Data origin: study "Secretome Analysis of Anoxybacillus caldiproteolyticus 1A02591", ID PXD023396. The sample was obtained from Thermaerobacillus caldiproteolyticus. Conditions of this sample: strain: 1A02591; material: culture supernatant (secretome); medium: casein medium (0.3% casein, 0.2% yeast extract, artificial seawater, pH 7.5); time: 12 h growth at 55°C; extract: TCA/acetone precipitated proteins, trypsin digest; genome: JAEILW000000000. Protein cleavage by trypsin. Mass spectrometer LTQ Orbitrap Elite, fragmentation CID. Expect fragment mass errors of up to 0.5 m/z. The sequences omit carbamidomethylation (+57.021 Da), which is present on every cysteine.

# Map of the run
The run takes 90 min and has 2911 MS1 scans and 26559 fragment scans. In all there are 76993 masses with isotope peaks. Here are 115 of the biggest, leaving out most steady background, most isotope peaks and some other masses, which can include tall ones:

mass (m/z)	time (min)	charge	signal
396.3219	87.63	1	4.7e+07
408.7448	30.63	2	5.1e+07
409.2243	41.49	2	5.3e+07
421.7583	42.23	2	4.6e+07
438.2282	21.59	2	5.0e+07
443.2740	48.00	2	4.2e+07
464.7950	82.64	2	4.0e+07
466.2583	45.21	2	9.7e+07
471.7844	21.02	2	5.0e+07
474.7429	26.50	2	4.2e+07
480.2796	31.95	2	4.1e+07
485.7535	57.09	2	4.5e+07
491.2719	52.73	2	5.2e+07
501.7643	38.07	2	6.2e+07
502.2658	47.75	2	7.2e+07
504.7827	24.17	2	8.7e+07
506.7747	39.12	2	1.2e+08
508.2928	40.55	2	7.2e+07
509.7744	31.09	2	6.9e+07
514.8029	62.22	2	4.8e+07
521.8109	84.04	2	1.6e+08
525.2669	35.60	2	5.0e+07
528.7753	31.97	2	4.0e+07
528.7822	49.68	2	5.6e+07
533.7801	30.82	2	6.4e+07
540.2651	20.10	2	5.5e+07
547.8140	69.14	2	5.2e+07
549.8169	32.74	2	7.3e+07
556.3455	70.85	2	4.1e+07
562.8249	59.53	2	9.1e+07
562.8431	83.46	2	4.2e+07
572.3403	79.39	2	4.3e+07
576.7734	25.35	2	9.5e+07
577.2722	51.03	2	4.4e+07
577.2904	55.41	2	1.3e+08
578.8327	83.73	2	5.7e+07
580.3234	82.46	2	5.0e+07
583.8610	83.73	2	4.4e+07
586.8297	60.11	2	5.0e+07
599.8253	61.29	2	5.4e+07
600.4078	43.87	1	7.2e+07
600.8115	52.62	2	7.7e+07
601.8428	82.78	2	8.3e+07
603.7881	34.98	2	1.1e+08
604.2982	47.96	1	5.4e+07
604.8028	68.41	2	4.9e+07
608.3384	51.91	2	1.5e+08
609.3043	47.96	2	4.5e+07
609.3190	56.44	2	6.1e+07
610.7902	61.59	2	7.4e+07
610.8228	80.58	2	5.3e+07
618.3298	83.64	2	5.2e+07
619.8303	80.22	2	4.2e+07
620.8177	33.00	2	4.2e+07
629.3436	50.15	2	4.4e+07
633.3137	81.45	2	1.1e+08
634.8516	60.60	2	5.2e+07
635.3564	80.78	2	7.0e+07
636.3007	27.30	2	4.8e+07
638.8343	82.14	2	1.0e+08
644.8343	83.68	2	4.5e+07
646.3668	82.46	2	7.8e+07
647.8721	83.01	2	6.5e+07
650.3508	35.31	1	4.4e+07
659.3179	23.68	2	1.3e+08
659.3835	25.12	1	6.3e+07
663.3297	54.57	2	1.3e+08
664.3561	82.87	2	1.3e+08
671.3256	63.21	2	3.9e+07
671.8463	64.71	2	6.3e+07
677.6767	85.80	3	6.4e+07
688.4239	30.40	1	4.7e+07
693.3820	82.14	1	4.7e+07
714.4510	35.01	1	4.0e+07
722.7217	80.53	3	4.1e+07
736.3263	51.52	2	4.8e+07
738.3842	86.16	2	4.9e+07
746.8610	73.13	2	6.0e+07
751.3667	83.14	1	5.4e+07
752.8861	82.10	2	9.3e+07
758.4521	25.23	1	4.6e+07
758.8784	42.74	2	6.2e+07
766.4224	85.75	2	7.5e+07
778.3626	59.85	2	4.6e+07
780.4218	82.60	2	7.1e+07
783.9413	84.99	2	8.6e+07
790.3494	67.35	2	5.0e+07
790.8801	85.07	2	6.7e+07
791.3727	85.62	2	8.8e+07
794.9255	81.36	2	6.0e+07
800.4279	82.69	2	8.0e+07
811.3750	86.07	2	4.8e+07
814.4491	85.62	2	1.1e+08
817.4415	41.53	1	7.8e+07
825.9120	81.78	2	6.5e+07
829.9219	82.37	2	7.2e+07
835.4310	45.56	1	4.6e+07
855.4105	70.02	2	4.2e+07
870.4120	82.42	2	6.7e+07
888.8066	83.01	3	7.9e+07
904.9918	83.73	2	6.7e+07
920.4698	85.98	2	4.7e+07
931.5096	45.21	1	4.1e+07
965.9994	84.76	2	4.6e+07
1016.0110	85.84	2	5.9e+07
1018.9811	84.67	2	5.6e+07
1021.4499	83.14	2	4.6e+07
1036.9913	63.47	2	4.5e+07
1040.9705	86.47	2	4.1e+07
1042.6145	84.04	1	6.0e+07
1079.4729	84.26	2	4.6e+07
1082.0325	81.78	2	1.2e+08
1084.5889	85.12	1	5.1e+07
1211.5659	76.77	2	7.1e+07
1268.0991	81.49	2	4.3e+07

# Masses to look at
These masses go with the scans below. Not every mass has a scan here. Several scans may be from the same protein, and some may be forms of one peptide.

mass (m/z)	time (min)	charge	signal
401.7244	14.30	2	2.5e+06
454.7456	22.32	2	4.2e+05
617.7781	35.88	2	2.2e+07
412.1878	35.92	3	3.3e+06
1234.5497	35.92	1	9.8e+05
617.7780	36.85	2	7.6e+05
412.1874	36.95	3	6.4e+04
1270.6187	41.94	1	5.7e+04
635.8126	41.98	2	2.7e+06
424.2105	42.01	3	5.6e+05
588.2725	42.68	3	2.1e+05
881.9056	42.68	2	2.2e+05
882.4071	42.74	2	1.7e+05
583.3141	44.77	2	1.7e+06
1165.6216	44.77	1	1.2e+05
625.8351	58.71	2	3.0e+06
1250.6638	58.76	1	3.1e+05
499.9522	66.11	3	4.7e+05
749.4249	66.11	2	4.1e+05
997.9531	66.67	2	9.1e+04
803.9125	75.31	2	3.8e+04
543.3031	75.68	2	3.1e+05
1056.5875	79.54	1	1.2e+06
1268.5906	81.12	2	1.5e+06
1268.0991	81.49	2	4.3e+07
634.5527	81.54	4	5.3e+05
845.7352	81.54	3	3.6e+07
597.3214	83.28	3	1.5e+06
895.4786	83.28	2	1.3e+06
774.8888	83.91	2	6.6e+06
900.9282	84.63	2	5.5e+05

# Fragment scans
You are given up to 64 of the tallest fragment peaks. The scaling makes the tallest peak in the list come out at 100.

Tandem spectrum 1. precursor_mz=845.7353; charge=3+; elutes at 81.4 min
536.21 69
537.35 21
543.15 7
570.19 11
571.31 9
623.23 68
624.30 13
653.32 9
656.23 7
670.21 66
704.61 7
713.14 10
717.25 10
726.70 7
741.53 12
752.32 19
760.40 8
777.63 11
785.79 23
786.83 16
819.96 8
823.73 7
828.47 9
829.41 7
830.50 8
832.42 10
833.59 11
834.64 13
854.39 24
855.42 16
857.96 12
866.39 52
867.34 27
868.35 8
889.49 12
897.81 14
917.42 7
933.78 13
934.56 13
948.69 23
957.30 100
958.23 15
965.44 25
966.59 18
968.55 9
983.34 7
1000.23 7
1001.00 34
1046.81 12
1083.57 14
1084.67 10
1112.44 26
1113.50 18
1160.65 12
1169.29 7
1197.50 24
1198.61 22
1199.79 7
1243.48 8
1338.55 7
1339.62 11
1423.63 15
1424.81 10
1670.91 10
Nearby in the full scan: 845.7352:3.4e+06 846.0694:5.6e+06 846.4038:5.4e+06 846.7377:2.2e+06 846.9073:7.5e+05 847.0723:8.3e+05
What each peak is:
- y4, 536.21
- y4 13C, 537.35
- y5, 623.23
- y5 13C, 624.30
- b6-NH3, 653.32
- b6 or y11²⁺, 670.21
- y12²⁺, 726.70
- y6, 752.32
- b14²⁺, 785.79
- y14-H2O²⁺, 832.42
- b8, 854.39
- b8 13C, 855.42
- y7, 866.39
- y7 13C, 867.34
- y15²⁺, 897.81
- y16²⁺, 933.78
- b17²⁺, 957.30
- y8, 965.44
- y8 13C, 966.59
- b9, 968.55
- b10, 1083.57
- b10 13C, 1084.67
- y9, 1112.44
- y9 13C, 1113.50
- y20²⁺, 1169.29
- b11, 1197.50
- b11 13C, 1198.61
- y11, 1338.55
- b13, 1423.63
- b13 13C, 1424.81
Interpretation: VVEVNEALNDNPEFVNESPYEK (confidence 0.99)
Source protein: Glycine cleavage system H protein (gcvH, A0A7V9Z832, Thermaerobacillus caldiproteolyticus)

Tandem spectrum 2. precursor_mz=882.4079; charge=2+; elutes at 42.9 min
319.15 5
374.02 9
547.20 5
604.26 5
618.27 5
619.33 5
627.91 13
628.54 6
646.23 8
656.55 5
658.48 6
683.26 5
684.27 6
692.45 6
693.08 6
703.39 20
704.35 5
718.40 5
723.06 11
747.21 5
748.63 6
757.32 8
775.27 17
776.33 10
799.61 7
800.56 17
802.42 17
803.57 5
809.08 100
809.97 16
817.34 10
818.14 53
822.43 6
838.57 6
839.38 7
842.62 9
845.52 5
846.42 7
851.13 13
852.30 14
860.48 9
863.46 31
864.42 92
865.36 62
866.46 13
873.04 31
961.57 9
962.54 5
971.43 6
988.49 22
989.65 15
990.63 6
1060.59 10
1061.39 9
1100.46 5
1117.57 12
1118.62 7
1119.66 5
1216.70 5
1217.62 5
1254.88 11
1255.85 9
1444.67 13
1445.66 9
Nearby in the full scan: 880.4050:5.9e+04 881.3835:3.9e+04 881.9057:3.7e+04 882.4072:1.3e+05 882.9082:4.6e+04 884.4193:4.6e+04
What each peak is:
- y3, 319.15
- y5, 547.20
- a5, 618.27
- y10²⁺, 627.91
- b5, 646.23
- y11²⁺, 692.45
- y6, 703.39
- y6 13C, 704.35
- b11²⁺, 723.06
- a6, 747.21
- b6-H2O, 757.32
- b6, 775.27
- b6 13C, 776.33
- y13²⁺, 800.56
- y7, 802.42
- y7 13C, 803.57
- b13²⁺, 809.08
- precursor-H2O²⁺, 873.04
- y8-NH3, 971.43
- y8, 988.49
- y8 13C, 989.65
- b8, 1060.59
- y9-NH3, 1100.46
- y9, 1117.57
- y9 13C, 1118.62
- b11, 1444.67
- b11 13C, 1445.66
Interpretation: YSEEHEWVRVEGDK via the M+1 peak (confidence 0.99)
Source protein: Glycine cleavage system H protein (gcvH, A0A7V9Z832, Thermaerobacillus caldiproteolyticus)

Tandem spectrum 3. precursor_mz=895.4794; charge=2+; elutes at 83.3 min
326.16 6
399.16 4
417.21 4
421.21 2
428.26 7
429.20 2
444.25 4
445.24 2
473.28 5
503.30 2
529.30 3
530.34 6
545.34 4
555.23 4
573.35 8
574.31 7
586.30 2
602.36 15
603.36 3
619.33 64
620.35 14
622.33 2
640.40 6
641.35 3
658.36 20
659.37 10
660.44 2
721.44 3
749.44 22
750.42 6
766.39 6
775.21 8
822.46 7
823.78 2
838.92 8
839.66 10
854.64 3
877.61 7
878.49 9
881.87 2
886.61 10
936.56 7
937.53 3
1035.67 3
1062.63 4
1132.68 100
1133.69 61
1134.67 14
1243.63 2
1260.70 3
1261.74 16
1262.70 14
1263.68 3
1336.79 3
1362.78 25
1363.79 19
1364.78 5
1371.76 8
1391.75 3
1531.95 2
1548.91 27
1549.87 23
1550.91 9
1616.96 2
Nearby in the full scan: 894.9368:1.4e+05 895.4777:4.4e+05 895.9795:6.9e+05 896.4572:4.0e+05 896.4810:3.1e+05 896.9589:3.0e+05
What each peak is:
- y3, 417.21
- b3, 428.26
- b3 13C, 429.20
- b4, 529.30
- y4, 530.34
- b5-H2O, 640.40
- b5, 658.36
- y12²⁺, 775.21
- y6, 822.46
- y13²⁺, 838.92
- b7, 854.64
- precursor-H2O²⁺, 886.61
- y7, 936.56
- y7 13C, 937.53
- y8, 1035.67
- y9, 1132.68
- y9 13C, 1133.69
- b10, 1260.70
- y10, 1261.74
- y10 13C, 1262.70
- y11, 1362.78
- y11 13C, 1363.79
- y12, 1548.91
- y12 13C, 1549.87
Interpretation: IKWTEPVNYELLER (confidence 0.99)
Source protein: YdhG-like domain-containing protein (HNR31_001921, A0A7V9Z6Y1, Thermaerobacillus caldiproteolyticus)

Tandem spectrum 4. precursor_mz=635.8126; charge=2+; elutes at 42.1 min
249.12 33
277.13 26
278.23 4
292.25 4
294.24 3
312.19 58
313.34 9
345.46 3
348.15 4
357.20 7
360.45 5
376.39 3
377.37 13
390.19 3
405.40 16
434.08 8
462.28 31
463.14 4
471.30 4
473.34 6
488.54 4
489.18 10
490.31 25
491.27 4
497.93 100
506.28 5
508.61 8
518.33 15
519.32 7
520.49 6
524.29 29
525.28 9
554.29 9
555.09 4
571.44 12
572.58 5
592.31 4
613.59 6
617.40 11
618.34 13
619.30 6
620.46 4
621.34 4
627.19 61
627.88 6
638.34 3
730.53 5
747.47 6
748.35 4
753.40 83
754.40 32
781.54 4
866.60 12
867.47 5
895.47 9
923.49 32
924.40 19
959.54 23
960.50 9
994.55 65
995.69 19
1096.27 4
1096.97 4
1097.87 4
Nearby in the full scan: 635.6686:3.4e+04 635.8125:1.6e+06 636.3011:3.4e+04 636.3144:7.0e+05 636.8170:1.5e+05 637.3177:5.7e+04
What each peak is:
- a2, 249.12
- b2, 277.13
- y2-H2O, 294.24
- y2, 312.19
- b3, 348.15
- y6²⁺ or a4, 377.37
- b4, 405.40
- y7²⁺, 434.08
- y8²⁺, 462.28
- a5, 490.31
- y9²⁺, 497.93
- y4-H2O, 506.28
- b5, 518.33
- b5 13C, 519.32
- y4, 524.29
- y4 13C, 525.28
- y10²⁺, 554.29
- precursor-H2O²⁺, 627.19
- y5, 638.34
- b7, 747.47
- b7 13C, 748.35
- y6, 753.40
- y6 13C, 754.40
- y7, 866.60
- y7 13C, 867.47
- y8, 923.49
- y8 13C, 924.40
- b9, 959.54
- b9 13C, 960.50
- y9, 994.55
- y9 13C, 995.69
Interpretation: YLAGIDNPDHR (confidence 0.99)
Source protein: YdhG-like domain-containing protein (HNR31_001921, A0A7V9Z6Y1, Thermaerobacillus caldiproteolyticus)

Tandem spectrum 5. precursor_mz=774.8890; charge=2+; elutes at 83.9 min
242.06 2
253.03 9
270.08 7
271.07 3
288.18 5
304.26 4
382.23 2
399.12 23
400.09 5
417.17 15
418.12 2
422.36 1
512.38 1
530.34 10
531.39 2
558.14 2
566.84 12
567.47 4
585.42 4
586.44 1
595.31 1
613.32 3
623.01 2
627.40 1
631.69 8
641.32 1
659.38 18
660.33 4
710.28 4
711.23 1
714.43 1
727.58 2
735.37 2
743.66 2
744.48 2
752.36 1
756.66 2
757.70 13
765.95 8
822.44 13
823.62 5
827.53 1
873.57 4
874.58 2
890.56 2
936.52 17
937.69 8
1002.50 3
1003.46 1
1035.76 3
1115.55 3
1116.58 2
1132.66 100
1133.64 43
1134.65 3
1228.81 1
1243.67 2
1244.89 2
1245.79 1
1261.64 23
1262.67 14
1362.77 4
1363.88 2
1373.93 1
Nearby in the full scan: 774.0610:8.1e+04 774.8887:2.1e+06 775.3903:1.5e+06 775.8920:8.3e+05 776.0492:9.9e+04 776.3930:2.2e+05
Compared with scan 3, this peptide measures about 241.18 Da lighter. Shared peaks include that scan's y4, y6, y7, y9, y10 and y11. Shifted by that mass: scan 3's b4 to 288.18 (b2 here), b7 to 613.32 (b5 here).
What each peak is:
- b2-H2O, 270.08
- b2, 288.18
- y2, 304.26
- b3-H2O, 399.12
- b3-H2O 13C, 400.09
- b3 or y3, 417.17
- y4, 530.34
- y4 13C, 531.39
- y9²⁺, 566.84
- a5, 585.42
- b5, 613.32
- y5, 659.38
- y5 13C, 660.33
- b6-NH3, 710.28
- b6-NH3 13C, 711.23
- precursor-H2O²⁺, 765.95
- y6, 822.44
- y6 13C, 823.62
- y7, 936.52
- y7 13C, 937.69
- b8-NH3, 1002.50
- b8-NH3 13C, 1003.46
- y9, 1132.66
- y9 13C, 1133.64
- y10-H2O, 1243.67
- y10, 1261.64
- y10 13C, 1262.67
- y11, 1362.77
- y11 13C, 1363.88
Interpretation: WTEPVNYELLER (confidence 0.99)
Source protein: YdhG-like domain-containing protein (HNR31_001921, A0A7V9Z6Y1, Thermaerobacillus caldiproteolyticus)

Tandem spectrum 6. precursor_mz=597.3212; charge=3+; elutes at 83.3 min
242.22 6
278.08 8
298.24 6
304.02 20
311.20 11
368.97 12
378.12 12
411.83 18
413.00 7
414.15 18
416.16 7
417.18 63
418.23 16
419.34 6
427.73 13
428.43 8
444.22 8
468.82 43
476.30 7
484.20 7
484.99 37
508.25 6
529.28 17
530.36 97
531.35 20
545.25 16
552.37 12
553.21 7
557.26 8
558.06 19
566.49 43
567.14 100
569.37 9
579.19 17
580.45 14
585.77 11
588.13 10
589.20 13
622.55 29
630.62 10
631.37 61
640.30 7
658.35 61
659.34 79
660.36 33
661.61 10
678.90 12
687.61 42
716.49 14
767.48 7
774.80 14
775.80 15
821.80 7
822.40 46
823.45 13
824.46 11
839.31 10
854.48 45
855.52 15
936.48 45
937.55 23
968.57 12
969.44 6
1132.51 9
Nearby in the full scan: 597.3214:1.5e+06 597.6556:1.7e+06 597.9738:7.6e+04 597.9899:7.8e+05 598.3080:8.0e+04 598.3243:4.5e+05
Same neutral mass as scan 3, at another charge and at about the same time. Shared peaks include scan 3's b7, y3, y4, y6, y7, y9, y12²⁺ and y13²⁺.
What each peak is:
- b2, 242.22
- y2, 304.02
- b6²⁺, 378.12
- y6²⁺, 411.83
- y3, 417.18
- y3 13C, 418.23
- b7²⁺, 427.73
- y7²⁺, 468.82
- b8²⁺, 484.99
- b4, 529.28
- y4, 530.36
- y4 13C, 531.35
- b9-H2O²⁺, 557.26
- b9²⁺, 566.49
- y9²⁺, 567.14
- y10²⁺, 631.37
- b5-H2O, 640.30
- b5, 658.35
- y5, 659.34
- y5 13C, 660.36
- b11²⁺, 687.61
- y12²⁺, 774.80
- y6, 822.40
- y6 13C, 823.45
- y13²⁺, 839.31
- b7, 854.48
- b7 13C, 855.52
- y7, 936.48
- y7 13C, 937.55
- b8, 968.57
- b8 13C, 969.44
- y9, 1132.51
Interpretation: IKWTEPVNYELLER (confidence 0.99)
Source protein: YdhG-like domain-containing protein (HNR31_001921, A0A7V9Z6Y1, Thermaerobacillus caldiproteolyticus)

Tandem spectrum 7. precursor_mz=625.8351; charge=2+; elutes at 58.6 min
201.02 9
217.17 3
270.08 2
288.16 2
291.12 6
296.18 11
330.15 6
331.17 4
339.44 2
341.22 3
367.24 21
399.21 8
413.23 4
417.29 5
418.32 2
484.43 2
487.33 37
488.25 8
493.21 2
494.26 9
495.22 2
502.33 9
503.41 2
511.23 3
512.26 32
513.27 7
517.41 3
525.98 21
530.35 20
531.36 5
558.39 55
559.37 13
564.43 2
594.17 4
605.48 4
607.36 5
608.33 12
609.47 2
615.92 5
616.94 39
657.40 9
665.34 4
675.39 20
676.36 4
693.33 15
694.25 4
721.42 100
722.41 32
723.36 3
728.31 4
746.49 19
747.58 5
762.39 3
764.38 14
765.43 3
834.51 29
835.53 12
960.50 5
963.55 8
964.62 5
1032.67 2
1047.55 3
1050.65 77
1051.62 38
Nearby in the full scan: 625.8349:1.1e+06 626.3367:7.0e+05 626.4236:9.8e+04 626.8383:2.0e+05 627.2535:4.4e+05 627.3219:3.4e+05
What each peak is:
- b2, 201.02
- b3-H2O, 270.08
- b3, 288.16
- y3, 291.12
- b4-H2O, 399.21
- b4, 417.29
- y5, 487.33
- y5 13C, 488.25
- a5, 502.33
- b5-H2O, 512.26
- y10²⁺, 525.98
- b5, 530.35
- b5 13C, 531.36
- y6, 558.39
- y6 13C, 559.37
- precursor-H2O²⁺, 616.94
- a6, 665.34
- b6-H2O, 675.39
- b6-H2O 13C, 676.36
- b6, 693.33
- b6 13C, 694.25
- y7, 721.42
- y7 13C, 722.41
- b7-H2O, 746.49
- b7-H2O 13C, 747.58
- b7, 764.38
- b7 13C, 765.43
- y8, 834.51
- y8 13C, 835.53
- b9, 960.50
- y9, 963.55
- y9 13C, 964.62
- y10-H2O, 1032.67
- b10, 1047.55
- y10, 1050.65
- y10 13C, 1051.62
Interpretation: TVSELYAPVSGK (confidence 0.99)
Source protein: Glycine cleavage system H protein (gcvH, A0A7V9Z832, Thermaerobacillus caldiproteolyticus)

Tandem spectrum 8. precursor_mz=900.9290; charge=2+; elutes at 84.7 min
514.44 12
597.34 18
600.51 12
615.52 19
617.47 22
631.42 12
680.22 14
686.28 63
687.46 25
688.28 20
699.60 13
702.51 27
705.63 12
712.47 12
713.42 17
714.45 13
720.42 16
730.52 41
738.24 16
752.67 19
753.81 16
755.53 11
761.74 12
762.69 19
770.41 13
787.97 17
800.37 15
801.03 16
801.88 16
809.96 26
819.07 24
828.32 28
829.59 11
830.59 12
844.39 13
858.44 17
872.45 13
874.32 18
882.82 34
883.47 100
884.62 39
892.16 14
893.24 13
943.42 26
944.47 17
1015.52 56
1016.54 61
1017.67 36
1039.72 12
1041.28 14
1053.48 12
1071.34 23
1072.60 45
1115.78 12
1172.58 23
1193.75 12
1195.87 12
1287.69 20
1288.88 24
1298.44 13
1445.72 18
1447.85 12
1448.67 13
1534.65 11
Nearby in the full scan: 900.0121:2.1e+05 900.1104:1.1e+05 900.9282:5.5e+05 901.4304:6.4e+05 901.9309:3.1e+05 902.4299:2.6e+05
What each peak is:
- y4, 514.44
- b5, 617.47
- a6, 702.51
- b6-H2O, 712.47
- b6-NH3, 713.42
- b6, 730.52
- y13²⁺, 787.97
- y7, 828.32
- y14²⁺, 844.39
- b7, 858.44
- precursor-H2O²⁺, 892.16
- y8, 943.42
- y8 13C, 944.47
- y9-H2O, 1053.48
- y9, 1071.34
- b10, 1172.58
- b11, 1287.69
- y11, 1298.44
- y12, 1445.72
- b12, 1447.85
- b12 13C, 1448.67
- b13, 1534.65
Interpretation: IIEFNIQDKADCSTF (confidence 0.99)
Source protein: YdhG-like domain-containing protein (HNR31_001921, A0A7V9Z6Y1, Thermaerobacillus caldiproteolyticus)

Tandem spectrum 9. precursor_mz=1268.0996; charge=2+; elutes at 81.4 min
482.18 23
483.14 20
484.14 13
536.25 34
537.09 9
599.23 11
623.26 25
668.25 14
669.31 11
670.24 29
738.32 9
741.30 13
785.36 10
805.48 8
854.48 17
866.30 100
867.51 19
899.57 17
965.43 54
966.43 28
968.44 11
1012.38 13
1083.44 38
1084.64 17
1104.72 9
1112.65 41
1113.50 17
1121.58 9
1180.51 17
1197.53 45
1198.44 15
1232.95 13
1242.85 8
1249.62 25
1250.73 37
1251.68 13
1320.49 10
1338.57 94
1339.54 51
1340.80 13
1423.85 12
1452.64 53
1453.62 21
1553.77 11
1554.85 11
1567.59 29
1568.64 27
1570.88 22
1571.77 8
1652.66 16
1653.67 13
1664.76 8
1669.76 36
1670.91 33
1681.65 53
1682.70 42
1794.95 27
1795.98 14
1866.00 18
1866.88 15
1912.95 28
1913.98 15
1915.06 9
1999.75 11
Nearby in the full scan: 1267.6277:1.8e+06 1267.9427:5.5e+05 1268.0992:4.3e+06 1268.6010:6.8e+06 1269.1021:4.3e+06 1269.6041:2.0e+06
The same neutral mass as scan 1, at another charge and at about the same time. Shared peaks include that scan's b10, b11, y4, y5, y7, y8, y9 and y11.
What each peak is:
- y4, 536.25
- y4 13C, 537.09
- y5, 623.26
- b6, 670.24
- b7, 741.30
- b8, 854.48
- y7, 866.30
- y8, 965.43
- y8 13C, 966.43
- b9, 968.44
- b10, 1083.44
- b10 13C, 1084.64
- y19²⁺, 1104.72
- y9, 1112.65
- y9 13C, 1113.50
- b11-NH3, 1180.51
- b11, 1197.53
- b11 13C, 1198.44
- y11-H2O, 1320.49
- y11, 1338.57
- y11 13C, 1339.54
- y12, 1452.64
- y12 13C, 1453.62
- b14-NH3, 1553.77
- b14-NH3 13C, 1554.85
- y13, 1567.59
- y13 13C, 1568.64
- b15-NH3, 1652.66
- b15-NH3 13C, 1653.67
- y14-NH3, 1664.76
- b15, 1669.76
- b15 13C, 1670.91
- y14, 1681.65
- y14 13C, 1682.70
- b17, 1912.95
- b17 13C, 1913.98
- b18, 1999.75
Interpretation: VVEVNEALNDNPEFVNESPYEK (confidence 0.99)
Source protein: Glycine cleavage system H protein (gcvH, A0A7V9Z832, Thermaerobacillus caldiproteolyticus)

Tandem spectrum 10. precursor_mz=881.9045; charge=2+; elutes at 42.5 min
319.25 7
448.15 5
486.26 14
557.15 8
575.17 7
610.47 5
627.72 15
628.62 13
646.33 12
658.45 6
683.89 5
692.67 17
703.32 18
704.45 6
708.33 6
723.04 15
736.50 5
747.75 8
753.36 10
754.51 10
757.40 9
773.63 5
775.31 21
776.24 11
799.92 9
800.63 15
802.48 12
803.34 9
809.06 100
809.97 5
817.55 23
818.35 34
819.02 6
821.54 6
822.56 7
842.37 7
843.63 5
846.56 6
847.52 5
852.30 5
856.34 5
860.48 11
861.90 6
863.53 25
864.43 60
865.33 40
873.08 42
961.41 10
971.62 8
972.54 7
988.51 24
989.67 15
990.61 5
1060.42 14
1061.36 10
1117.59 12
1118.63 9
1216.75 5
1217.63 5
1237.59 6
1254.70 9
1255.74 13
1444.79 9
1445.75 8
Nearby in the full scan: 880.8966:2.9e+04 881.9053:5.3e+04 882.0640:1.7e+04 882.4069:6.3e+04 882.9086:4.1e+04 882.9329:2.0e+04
What each peak is:
- y3, 319.25
- y4, 448.15
- b5, 646.33
- b10²⁺, 658.45
- y11²⁺, 692.67
- y6, 703.32
- y6 13C, 704.45
- b11²⁺, 723.04
- b6, 775.31
- b6 13C, 776.24
- y13²⁺, 800.63
- y7, 802.48
- b13²⁺, 809.06
- precursor-H2O²⁺, 873.08
- b7, 961.41
- y8, 988.51
- y8 13C, 989.67
- b8, 1060.42
- b8 13C, 1061.36
- y9, 1117.59
- y9 13C, 1118.63
- b9, 1216.75
- y10-NH3, 1237.59
- y10, 1254.70
- b11, 1444.79
- b11 13C, 1445.75
Interpretation: YSEEHEWVRVEGDK (confidence 0.99)
Source protein: Glycine cleavage system H protein (gcvH, A0A7V9Z832, Thermaerobacillus caldiproteolyticus)

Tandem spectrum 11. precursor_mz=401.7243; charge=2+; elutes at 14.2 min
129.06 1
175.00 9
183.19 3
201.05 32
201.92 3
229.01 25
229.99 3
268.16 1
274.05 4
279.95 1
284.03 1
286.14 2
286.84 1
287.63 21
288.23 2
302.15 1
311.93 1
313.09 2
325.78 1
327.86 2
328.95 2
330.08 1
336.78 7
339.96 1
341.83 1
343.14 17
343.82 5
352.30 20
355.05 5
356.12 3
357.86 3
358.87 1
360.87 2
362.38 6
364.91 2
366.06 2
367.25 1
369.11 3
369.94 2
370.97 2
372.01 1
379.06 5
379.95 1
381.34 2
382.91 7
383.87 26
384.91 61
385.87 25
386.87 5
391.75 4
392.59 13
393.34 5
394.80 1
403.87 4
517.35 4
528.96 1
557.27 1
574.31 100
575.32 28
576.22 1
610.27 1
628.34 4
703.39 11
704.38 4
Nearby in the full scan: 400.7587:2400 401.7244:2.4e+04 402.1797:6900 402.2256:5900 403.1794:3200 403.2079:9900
What each peak is:
- y1, 175.00
- a2, 201.05
- b2, 229.01
- y2, 274.05
- y5²⁺, 287.63
- y6-H2O²⁺, 343.14
- y6²⁺, 352.30
- precursor-H2O²⁺, 392.59
- y4, 517.35
- y5, 574.31
- y5 13C, 575.32
- b6, 628.34
- y6, 703.39
- y6 13C, 704.38
Interpretation: VEGDKVR (confidence 0.75)
Source protein: Glycine cleavage system H protein (gcvH, A0A7V9Z832, Thermaerobacillus caldiproteolyticus), if the peptide is right

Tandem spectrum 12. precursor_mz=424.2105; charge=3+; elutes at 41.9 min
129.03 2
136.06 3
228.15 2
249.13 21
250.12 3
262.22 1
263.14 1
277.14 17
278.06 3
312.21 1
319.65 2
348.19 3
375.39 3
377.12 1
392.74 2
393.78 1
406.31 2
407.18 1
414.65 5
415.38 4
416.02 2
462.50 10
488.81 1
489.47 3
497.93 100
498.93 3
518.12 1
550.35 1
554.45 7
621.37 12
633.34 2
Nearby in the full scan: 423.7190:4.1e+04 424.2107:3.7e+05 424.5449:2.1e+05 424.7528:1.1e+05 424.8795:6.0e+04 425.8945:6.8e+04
The same neutral mass as scan 4, at another charge and at about the same time. Shared peaks include scan 4's b2, b3, y8²⁺, y9²⁺ and y10²⁺.
What each peak is:
- a2, 249.13
- b2, 277.14
- y5²⁺, 319.65
- b3, 348.19
- y8²⁺, 462.50
- y9²⁺, 497.93
- y10²⁺, 554.45
- y5-NH3, 621.37
Interpretation: YLAGIDNPDHR (confidence 0.99)
Source protein: YdhG-like domain-containing protein (HNR31_001921, A0A7V9Z6Y1, Thermaerobacillus caldiproteolyticus)

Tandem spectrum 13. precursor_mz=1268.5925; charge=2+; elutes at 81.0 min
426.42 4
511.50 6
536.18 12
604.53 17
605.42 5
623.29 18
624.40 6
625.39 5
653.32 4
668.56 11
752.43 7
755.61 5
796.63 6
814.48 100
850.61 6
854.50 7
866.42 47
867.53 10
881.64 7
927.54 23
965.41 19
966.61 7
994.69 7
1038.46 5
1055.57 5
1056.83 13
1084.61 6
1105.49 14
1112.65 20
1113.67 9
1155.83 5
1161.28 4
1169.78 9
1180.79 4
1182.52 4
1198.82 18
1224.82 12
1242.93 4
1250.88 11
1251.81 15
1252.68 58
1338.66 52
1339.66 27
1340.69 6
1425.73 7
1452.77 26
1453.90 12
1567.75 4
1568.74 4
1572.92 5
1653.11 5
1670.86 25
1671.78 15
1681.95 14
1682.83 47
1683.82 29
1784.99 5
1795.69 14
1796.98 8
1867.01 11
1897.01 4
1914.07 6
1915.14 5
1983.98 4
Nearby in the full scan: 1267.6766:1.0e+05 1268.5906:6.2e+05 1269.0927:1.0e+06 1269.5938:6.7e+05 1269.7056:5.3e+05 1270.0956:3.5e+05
Against scan 9, this peptide measures about 0.99 Da heavier. The peaks in common include that scan's y4, y5, y7, y8, y9, y11, y12 and y13.
What each peak is:
- y4, 536.18
- y5, 623.29
- y5 13C, 624.40
- b6-NH3, 653.32
- y6, 752.43
- b8, 854.50
- y7, 866.42
- y7 13C, 867.53
- y8, 965.41
- y8 13C, 966.61
- y18²⁺, 1055.57
- b10, 1084.61
- y19²⁺, 1105.49
- y9, 1112.65
- y9 13C, 1113.67
- y20²⁺, 1169.78
- b11, 1198.82
- y11, 1338.66
- y11 13C, 1339.66
- y12, 1452.77
- y12 13C, 1453.90
- y13, 1567.75
- y13 13C, 1568.74
- b15, 1670.86
- b15 13C, 1671.78
- y14, 1682.83
- y14 13C, 1683.82
- b16, 1784.99
- y15, 1795.69
- y16, 1867.01
- b17-NH3, 1897.01
- b17, 1914.07
- b17 13C, 1915.14
- b18-NH3, 1983.98
Interpretation: VVEVNEALN[Deamidated]DNPEFVNESPYEK (confidence 0.90); or VVEVNEALNDN[Deamidated]PEFVNESPYEK (confidence 0.05)
The peaks do not settle the modification site.
Source protein: Glycine cleavage system H protein (gcvH, A0A7V9Z832, Thermaerobacillus caldiproteolyticus)

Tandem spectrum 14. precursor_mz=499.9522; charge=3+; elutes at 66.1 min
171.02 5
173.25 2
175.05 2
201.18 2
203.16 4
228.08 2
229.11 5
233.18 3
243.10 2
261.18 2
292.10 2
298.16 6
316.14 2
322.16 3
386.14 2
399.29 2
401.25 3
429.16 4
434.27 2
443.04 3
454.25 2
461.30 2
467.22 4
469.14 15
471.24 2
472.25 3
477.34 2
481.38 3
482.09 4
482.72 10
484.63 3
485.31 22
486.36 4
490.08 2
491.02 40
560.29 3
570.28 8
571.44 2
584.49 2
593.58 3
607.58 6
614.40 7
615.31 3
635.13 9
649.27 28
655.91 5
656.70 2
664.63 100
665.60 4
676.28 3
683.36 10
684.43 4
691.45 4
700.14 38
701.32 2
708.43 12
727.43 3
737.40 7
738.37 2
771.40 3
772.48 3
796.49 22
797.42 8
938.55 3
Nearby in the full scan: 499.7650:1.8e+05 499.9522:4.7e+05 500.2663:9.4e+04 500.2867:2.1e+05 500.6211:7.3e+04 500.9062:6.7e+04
What each peak is:
- b2, 171.02
- y4, 485.31
- y4 13C, 486.36
- b5, 560.29
- y10²⁺, 607.58
- y5, 614.40
- y5 13C, 615.31
- y11²⁺, 664.63
- y12²⁺, 700.14
- y6, 727.43
- b7, 771.40
- y8, 938.55
Interpretation: VANKFPNLEPQIK (confidence 0.99)
Source protein: YdhG-like domain-containing protein (HNR31_001921, A0A7V9Z6Y1, Thermaerobacillus caldiproteolyticus)

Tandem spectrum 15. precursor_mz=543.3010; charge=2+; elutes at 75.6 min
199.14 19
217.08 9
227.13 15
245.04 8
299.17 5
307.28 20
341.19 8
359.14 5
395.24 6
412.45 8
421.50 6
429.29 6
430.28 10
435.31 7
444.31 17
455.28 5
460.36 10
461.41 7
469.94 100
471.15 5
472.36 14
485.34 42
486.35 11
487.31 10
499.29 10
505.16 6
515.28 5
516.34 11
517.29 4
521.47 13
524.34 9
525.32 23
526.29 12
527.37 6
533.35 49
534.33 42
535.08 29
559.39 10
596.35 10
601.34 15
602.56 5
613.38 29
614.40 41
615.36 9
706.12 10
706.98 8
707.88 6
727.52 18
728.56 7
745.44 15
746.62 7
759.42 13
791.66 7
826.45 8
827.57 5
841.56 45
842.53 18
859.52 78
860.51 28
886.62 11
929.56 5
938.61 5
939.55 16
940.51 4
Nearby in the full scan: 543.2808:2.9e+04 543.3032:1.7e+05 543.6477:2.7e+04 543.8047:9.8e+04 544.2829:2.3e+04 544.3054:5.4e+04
Relative to scan 14, the neutral mass is about 412.25 Da lighter. Shared peaks include scan 14's y4, y5, y6 and y8. Shifted by that mass: scan 14's b7 to 359.14 (b3 here).
What each peak is:
- b2-H2O, 227.13
- b2, 245.04
- b3-H2O, 341.19
- b3, 359.14
- y7²⁺, 421.50
- a4, 444.31
- b4-NH3, 455.28
- y8²⁺, 469.94
- b4, 472.36
- y4, 485.34
- y4 13C, 486.35
- y5-H2O, 596.35
- b5, 601.34
- y5, 614.40
- y5 13C, 615.36
- y6, 727.52
- y6 13C, 728.56
- b7, 826.45
- b7 13C, 827.57
- y7, 841.56
- y7 13C, 842.53
- y8, 938.61
- b8, 939.55
- b8 13C, 940.51
Interpretation: FPNLEPQIK (confidence 0.95)
Source protein: YdhG-like domain-containing protein (HNR31_001921, A0A7V9Z6Y1, Thermaerobacillus caldiproteolyticus)

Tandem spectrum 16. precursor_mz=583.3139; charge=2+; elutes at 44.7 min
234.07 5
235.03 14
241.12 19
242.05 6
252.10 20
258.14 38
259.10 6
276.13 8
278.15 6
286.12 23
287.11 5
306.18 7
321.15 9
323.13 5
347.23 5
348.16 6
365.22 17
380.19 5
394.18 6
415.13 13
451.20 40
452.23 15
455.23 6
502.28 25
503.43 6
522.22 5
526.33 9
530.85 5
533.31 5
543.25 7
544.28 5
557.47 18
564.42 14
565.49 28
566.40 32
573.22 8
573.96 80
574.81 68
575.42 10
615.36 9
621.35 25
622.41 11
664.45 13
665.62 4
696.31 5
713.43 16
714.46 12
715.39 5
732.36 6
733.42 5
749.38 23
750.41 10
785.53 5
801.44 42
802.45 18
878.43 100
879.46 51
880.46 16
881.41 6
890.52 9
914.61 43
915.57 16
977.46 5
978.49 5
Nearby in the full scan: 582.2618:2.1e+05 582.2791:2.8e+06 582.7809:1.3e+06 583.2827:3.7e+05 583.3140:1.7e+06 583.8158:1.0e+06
What each peak is:
- b2-H2O, 234.07
- b2-NH3, 235.03
- b2, 252.10
- y2-H2O, 258.14
- y2, 276.13
- b3-H2O, 347.23
- b3-NH3, 348.16
- b3, 365.22
- b4, 452.23
- y4, 502.28
- y4 13C, 503.43
- y9²⁺, 526.33
- b5-H2O, 533.31
- precursor-H2O²⁺, 573.96
- y5, 615.36
- b6, 664.45
- b6 13C, 665.62
- y6-H2O, 696.31
- y6, 714.46
- y6 13C, 715.39
- y7, 801.44
- y7 13C, 802.45
- b8, 890.52
- y8, 914.61
- y8 13C, 915.57
Interpretation: NHLSVLPEEK (confidence 0.99)
Source protein: YdhG-like domain-containing protein (HNR31_001921, A0A7V9Z6Y1, Thermaerobacillus caldiproteolyticus)

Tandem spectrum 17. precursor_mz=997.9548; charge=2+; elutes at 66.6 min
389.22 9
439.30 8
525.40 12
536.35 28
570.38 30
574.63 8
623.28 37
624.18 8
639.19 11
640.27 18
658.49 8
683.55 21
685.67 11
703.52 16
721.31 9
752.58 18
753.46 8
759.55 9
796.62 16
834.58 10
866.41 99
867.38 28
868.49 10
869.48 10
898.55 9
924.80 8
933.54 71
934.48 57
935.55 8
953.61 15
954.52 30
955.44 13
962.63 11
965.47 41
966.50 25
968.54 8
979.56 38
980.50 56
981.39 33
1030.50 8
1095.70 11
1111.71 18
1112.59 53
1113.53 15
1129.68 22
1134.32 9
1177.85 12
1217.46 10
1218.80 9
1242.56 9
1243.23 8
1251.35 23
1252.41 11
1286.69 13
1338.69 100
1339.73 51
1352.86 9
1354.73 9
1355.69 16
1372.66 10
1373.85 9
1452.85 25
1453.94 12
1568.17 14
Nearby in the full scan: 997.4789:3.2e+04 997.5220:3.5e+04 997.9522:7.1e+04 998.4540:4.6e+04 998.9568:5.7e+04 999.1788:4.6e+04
Compared with scan 1, the neutral mass is about 540.29 Da lighter. Recurring here: scan 1's y4, y5, y6, y7, y8, y9, y11 and y16²⁺.
What each peak is:
- y3, 439.30
- b5-H2O, 525.40
- y4, 536.35
- y5, 623.28
- y5 13C, 624.18
- b6-H2O, 639.19
- b6-NH3, 640.27
- y6, 752.58
- y6 13C, 753.46
- y7, 866.41
- y7 13C, 867.38
- y16²⁺, 933.54
- y8, 965.47
- y8 13C, 966.50
- b9, 1030.50
- b10-H2O, 1111.71
- y9, 1112.59
- y9 13C, 1113.53
- b10, 1129.68
- y11, 1338.69
- y11 13C, 1339.73
- b12-H2O, 1354.73
- b12-NH3, 1355.69
- b12, 1372.66
- b12 13C, 1373.85
- y12, 1452.85
- y12 13C, 1453.94
Interpretation: EALNDNPEFVNESPYEK (confidence 0.99)
Source protein: Glycine cleavage system H protein (gcvH, A0A7V9Z832, Thermaerobacillus caldiproteolyticus)

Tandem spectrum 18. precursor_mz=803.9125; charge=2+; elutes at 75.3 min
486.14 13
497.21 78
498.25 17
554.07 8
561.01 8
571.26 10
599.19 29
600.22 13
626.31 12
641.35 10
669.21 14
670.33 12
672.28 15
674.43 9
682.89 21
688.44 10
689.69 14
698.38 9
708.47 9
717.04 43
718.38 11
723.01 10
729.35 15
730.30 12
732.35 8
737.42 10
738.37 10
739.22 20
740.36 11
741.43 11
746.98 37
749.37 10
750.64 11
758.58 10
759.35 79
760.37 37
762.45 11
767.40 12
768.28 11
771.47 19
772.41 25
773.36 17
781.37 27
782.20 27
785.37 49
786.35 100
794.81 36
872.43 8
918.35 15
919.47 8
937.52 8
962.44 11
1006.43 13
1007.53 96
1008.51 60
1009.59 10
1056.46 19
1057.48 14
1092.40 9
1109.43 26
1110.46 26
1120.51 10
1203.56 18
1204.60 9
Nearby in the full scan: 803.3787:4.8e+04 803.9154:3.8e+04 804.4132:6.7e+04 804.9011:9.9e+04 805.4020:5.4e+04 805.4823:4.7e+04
What each peak is: -
Interpretation: no confident match

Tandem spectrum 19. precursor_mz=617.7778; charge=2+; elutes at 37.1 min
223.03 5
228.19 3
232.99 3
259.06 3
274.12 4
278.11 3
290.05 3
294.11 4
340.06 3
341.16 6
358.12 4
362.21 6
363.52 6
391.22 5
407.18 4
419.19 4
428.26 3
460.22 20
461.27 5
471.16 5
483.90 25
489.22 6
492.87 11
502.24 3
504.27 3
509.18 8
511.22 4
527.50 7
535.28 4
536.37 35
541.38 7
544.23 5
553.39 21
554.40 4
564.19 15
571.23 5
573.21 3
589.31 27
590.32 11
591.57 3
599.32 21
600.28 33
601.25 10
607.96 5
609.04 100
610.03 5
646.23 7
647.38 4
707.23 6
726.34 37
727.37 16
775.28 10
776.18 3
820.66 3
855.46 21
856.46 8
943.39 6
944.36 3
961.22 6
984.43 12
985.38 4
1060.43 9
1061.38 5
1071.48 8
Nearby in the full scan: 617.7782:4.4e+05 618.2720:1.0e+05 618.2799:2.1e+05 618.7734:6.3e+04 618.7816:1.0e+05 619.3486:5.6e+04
Relative to scan 10, the neutral mass is about 528.25 Da lighter. Recurring here: that scan's b5, b6 and b8. Shifted by that mass, divided by the ion's charge: scan 10's y7 to 274.12 (y2 here), y8 to 460.22 (y3 here), y9 to 589.31 (y4 here), y10 to 726.34 (y5 here), y11²⁺ to 428.26 (y6²⁺ here).
What each peak is:
- a2, 223.03
- b2-H2O, 232.99
- y2, 274.12
- b3-H2O, 362.21
- y6²⁺, 428.26
- y3, 460.22
- y3 13C, 461.27
- y7-H2O²⁺, 483.90
- y7²⁺, 492.87
- b4, 509.18
- y8²⁺, 536.37
- y4-H2O, 571.23
- y4, 589.31
- y4 13C, 590.32
- precursor-H2O²⁺, 609.04
- b5, 646.23
- b5 13C, 647.38
- y5, 726.34
- y5 13C, 727.37
- b6, 775.28
- b6 13C, 776.18
- y6, 855.46
- y6 13C, 856.46
- b7-H2O, 943.39
- b7-H2O 13C, 944.36
- y7, 984.43
- y7 13C, 985.38
- b8, 1060.43
- b8 13C, 1061.38
- y8, 1071.48
Interpretation: YSEEHEWVR (confidence 0.99)
Source protein: Glycine cleavage system H protein (gcvH, A0A7V9Z832, Thermaerobacillus caldiproteolyticus)

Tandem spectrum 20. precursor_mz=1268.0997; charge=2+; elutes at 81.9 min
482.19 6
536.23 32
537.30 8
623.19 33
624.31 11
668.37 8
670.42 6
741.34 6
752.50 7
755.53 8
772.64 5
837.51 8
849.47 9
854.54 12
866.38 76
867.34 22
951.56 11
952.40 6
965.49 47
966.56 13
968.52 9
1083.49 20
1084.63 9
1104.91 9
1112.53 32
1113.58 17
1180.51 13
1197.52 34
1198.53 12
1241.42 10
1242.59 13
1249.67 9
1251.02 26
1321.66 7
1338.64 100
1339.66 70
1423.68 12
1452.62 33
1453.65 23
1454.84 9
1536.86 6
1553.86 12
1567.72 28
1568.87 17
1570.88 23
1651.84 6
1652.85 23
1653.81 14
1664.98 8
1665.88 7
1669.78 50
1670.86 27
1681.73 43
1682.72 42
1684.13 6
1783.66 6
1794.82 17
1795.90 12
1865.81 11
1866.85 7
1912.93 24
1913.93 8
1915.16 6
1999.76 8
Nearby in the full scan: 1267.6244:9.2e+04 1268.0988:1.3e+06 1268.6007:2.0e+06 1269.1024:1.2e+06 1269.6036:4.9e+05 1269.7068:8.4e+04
The same precursor as scan 9. The peaks in common include that scan's y5, y7, y8, y9, y11, y12, y13 and y14.
What each peak is:
- y4, 536.23
- y4 13C, 537.30
- y5, 623.19
- y5 13C, 624.31
- b6, 670.42
- b7, 741.34
- y6, 752.50
- b8-NH3, 837.51
- b8, 854.54
- y7, 866.38
- y7 13C, 867.34
- b9-NH3, 951.56
- b9-NH3 13C, 952.40
- y8, 965.49
- y8 13C, 966.56
- b9, 968.52
- b10, 1083.49
- b10 13C, 1084.63
- y9, 1112.53
- y9 13C, 1113.58
- b11-NH3, 1180.51
- b11, 1197.52
- b11 13C, 1198.53
- y10, 1241.42
- y11-NH3, 1321.66
- y11, 1338.64
- y11 13C, 1339.66
- b13, 1423.68
- y12, 1452.62
- y12 13C, 1453.65
- y13, 1567.72
- y13 13C, 1568.87
- b14, 1570.88
- b15-H2O, 1651.84
- b15-NH3, 1652.85
- b15-NH3 13C, 1653.81
- b15, 1669.78
- b15 13C, 1670.86
- y14, 1681.73
- y14 13C, 1682.72
- y15, 1794.82
- y15 13C, 1795.90
- y16, 1865.81
- y16 13C, 1866.85
- b17, 1912.93
- b17 13C, 1913.93
Interpretation: VVEVNEALNDNPEFVNESPYEK (confidence 0.99)
Source protein: Glycine cleavage system H protein (gcvH, A0A7V9Z832, Thermaerobacillus caldiproteolyticus)

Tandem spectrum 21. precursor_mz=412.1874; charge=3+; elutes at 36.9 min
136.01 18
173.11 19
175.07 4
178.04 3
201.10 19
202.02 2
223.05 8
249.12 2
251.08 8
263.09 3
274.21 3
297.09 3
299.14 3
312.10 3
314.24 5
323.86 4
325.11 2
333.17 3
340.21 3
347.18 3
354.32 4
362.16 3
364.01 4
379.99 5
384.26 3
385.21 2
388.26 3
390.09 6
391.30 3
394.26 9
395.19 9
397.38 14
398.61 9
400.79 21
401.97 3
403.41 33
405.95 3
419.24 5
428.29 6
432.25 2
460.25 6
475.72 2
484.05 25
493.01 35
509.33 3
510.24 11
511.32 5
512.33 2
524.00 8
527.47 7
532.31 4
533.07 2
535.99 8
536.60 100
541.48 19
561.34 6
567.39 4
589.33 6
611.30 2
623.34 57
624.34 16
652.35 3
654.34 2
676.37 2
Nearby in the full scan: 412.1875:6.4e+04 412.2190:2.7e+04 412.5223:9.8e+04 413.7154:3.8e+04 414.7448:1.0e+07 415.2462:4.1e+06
The same neutral mass as scan 19, at another charge and at about the same time. Recurring here: that scan's b4, y2, y3, y4, y7²⁺ and y8²⁺.
What each peak is:
- imm Y, 136.01
- y1, 175.07
- a2, 223.05
- b2, 251.08
- y2, 274.21
- y3, 460.25
- y7²⁺, 493.01
- b4, 509.33
- y8²⁺, 536.60
- y4, 589.33
Interpretation: YSEEHEWVR (confidence 0.99)
Source protein: Glycine cleavage system H protein (gcvH, A0A7V9Z832, Thermaerobacillus caldiproteolyticus)

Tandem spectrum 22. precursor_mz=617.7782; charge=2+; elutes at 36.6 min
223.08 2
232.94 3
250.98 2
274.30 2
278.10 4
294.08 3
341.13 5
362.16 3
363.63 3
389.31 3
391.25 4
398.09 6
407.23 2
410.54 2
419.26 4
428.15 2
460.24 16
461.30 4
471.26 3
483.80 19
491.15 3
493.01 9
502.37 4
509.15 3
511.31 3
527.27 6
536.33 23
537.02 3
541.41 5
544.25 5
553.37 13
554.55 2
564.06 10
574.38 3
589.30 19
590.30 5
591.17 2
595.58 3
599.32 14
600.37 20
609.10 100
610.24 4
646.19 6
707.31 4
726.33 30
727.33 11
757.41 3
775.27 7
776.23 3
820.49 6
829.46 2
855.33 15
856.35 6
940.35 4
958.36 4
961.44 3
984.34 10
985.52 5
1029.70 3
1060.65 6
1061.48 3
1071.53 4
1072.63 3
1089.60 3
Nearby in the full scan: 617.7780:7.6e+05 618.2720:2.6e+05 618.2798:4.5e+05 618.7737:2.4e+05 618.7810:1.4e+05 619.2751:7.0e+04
The same precursor as scan 19. Recurring here: that scan's y4, y5, y6, y6²⁺, y7, y7²⁺, y8 and y8²⁺.
What each peak is:
- a2, 223.08
- b2, 250.98
- y2, 274.30
- b3-H2O, 362.16
- y5²⁺, 363.63
- y6²⁺, 428.15
- y3, 460.24
- y3 13C, 461.30
- y7-H2O²⁺, 483.80
- b4-H2O, 491.15
- y7²⁺, 493.01
- b4, 509.15
- y8²⁺, 536.33
- y4, 589.30
- y4 13C, 590.30
- precursor-H2O²⁺, 609.10
- b5, 646.19
- y5, 726.33
- y5 13C, 727.33
- b6, 775.27
- b6 13C, 776.23
- y6, 855.33
- y6 13C, 856.35
- b7, 961.44
- y7, 984.34
- y7 13C, 985.52
- y8, 1071.53
- y8 13C, 1072.63
Interpretation: YSEEHEWVR (confidence 0.99)
Source protein: Glycine cleavage system H protein (gcvH, A0A7V9Z832, Thermaerobacillus caldiproteolyticus)

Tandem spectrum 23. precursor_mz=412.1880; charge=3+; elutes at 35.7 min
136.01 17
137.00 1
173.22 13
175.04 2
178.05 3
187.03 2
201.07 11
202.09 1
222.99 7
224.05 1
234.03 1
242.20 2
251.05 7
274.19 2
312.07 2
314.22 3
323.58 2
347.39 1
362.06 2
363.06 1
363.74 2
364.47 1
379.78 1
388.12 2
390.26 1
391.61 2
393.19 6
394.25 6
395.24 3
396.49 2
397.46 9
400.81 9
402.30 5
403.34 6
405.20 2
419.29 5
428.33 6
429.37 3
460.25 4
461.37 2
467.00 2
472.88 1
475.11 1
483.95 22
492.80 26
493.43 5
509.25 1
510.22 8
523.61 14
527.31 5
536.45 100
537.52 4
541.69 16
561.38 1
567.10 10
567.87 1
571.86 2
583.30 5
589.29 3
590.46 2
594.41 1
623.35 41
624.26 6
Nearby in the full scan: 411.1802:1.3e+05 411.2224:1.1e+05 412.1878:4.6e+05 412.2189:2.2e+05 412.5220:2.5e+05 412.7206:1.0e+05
The same neutral mass as scan 22, at another charge. Recurring here: that scan's b2, y2, y3, y4, y6²⁺, y7²⁺ and y8²⁺.
What each peak is:
- imm Y, 136.01
- y1, 175.04
- b2, 251.05
- y2, 274.19
- y6²⁺, 428.33
- y3, 460.25
- y3 13C, 461.37
- y7-H2O²⁺, 483.95
- y7²⁺, 492.80
- y8²⁺, 536.45
- y4, 589.29
Interpretation: YSEEHEWVR (confidence 0.99)
Source protein: Glycine cleavage system H protein (gcvH, A0A7V9Z832, Thermaerobacillus caldiproteolyticus)

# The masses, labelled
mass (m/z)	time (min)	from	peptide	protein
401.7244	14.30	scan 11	VEGDKVR (uncertain)	gcvH, if the peptide is right
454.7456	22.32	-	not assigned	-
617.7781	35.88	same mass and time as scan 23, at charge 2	YSEEHEWVR	gcvH
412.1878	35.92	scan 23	YSEEHEWVR	gcvH
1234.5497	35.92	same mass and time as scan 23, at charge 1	YSEEHEWVR	gcvH
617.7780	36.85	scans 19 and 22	YSEEHEWVR	gcvH
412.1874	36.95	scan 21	YSEEHEWVR	gcvH
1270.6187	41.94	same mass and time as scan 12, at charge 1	YLAGIDNPDHR	YdhG-like domain-containing protein (A0A7V9Z6Y1)
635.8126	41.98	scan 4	YLAGIDNPDHR	YdhG-like domain-containing protein (A0A7V9Z6Y1)
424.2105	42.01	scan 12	YLAGIDNPDHR	YdhG-like domain-containing protein (A0A7V9Z6Y1)
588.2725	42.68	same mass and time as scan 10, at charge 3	YSEEHEWVRVEGDK	gcvH
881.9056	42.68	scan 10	YSEEHEWVRVEGDK	gcvH
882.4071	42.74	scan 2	YSEEHEWVRVEGDK via the M+1 peak	gcvH
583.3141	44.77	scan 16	NHLSVLPEEK	YdhG-like domain-containing protein (A0A7V9Z6Y1)
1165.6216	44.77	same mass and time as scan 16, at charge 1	NHLSVLPEEK	YdhG-like domain-containing protein (A0A7V9Z6Y1)
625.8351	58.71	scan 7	TVSELYAPVSGK	gcvH
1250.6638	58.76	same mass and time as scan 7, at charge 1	TVSELYAPVSGK	gcvH
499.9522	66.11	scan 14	VANKFPNLEPQIK	YdhG-like domain-containing protein (A0A7V9Z6Y1)
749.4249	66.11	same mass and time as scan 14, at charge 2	VANKFPNLEPQIK	YdhG-like domain-containing protein (A0A7V9Z6Y1)
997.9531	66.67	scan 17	EALNDNPEFVNESPYEK	gcvH
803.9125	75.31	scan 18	not assigned	-
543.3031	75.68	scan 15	FPNLEPQIK	YdhG-like domain-containing protein (A0A7V9Z6Y1)
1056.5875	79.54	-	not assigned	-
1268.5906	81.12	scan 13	VVEVNEALN[Deamidated]DNPEFVNESPYEK (site uncertain)	gcvH
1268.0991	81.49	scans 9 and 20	VVEVNEALNDNPEFVNESPYEK	gcvH
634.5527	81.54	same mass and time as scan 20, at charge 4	VVEVNEALNDNPEFVNESPYEK	gcvH
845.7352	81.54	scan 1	VVEVNEALNDNPEFVNESPYEK	gcvH
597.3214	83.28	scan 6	IKWTEPVNYELLER	YdhG-like domain-containing protein (A0A7V9Z6Y1)
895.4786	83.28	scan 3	IKWTEPVNYELLER	YdhG-like domain-containing protein (A0A7V9Z6Y1)
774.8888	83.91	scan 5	WTEPVNYELLER	YdhG-like domain-containing protein (A0A7V9Z6Y1)
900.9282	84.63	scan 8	IIEFNIQDKADCSTF	YdhG-like domain-containing protein (A0A7V9Z6Y1)

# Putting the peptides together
- Scans 1, 2, 7, 9, 10, 13, 17, 19, 20, 21, 22 and 23: 5 peptides of Glycine cleavage system H protein (gcvH, A0A7V9Z832, Thermaerobacillus caldiproteolyticus). These scans cover residues 9-22 and 64-97 of its 127 residues. Scan 11 may belong here too.
- Scans 3, 4, 5, 6, 8, 12, 14, 15 and 16: 7 peptides of YdhG-like domain-containing protein (HNR31_001921, A0A7V9Z6Y1, Thermaerobacillus caldiproteolyticus). These scans cover residues 7-17, 27-39, 60-69 and 92-120 of its 123 residues.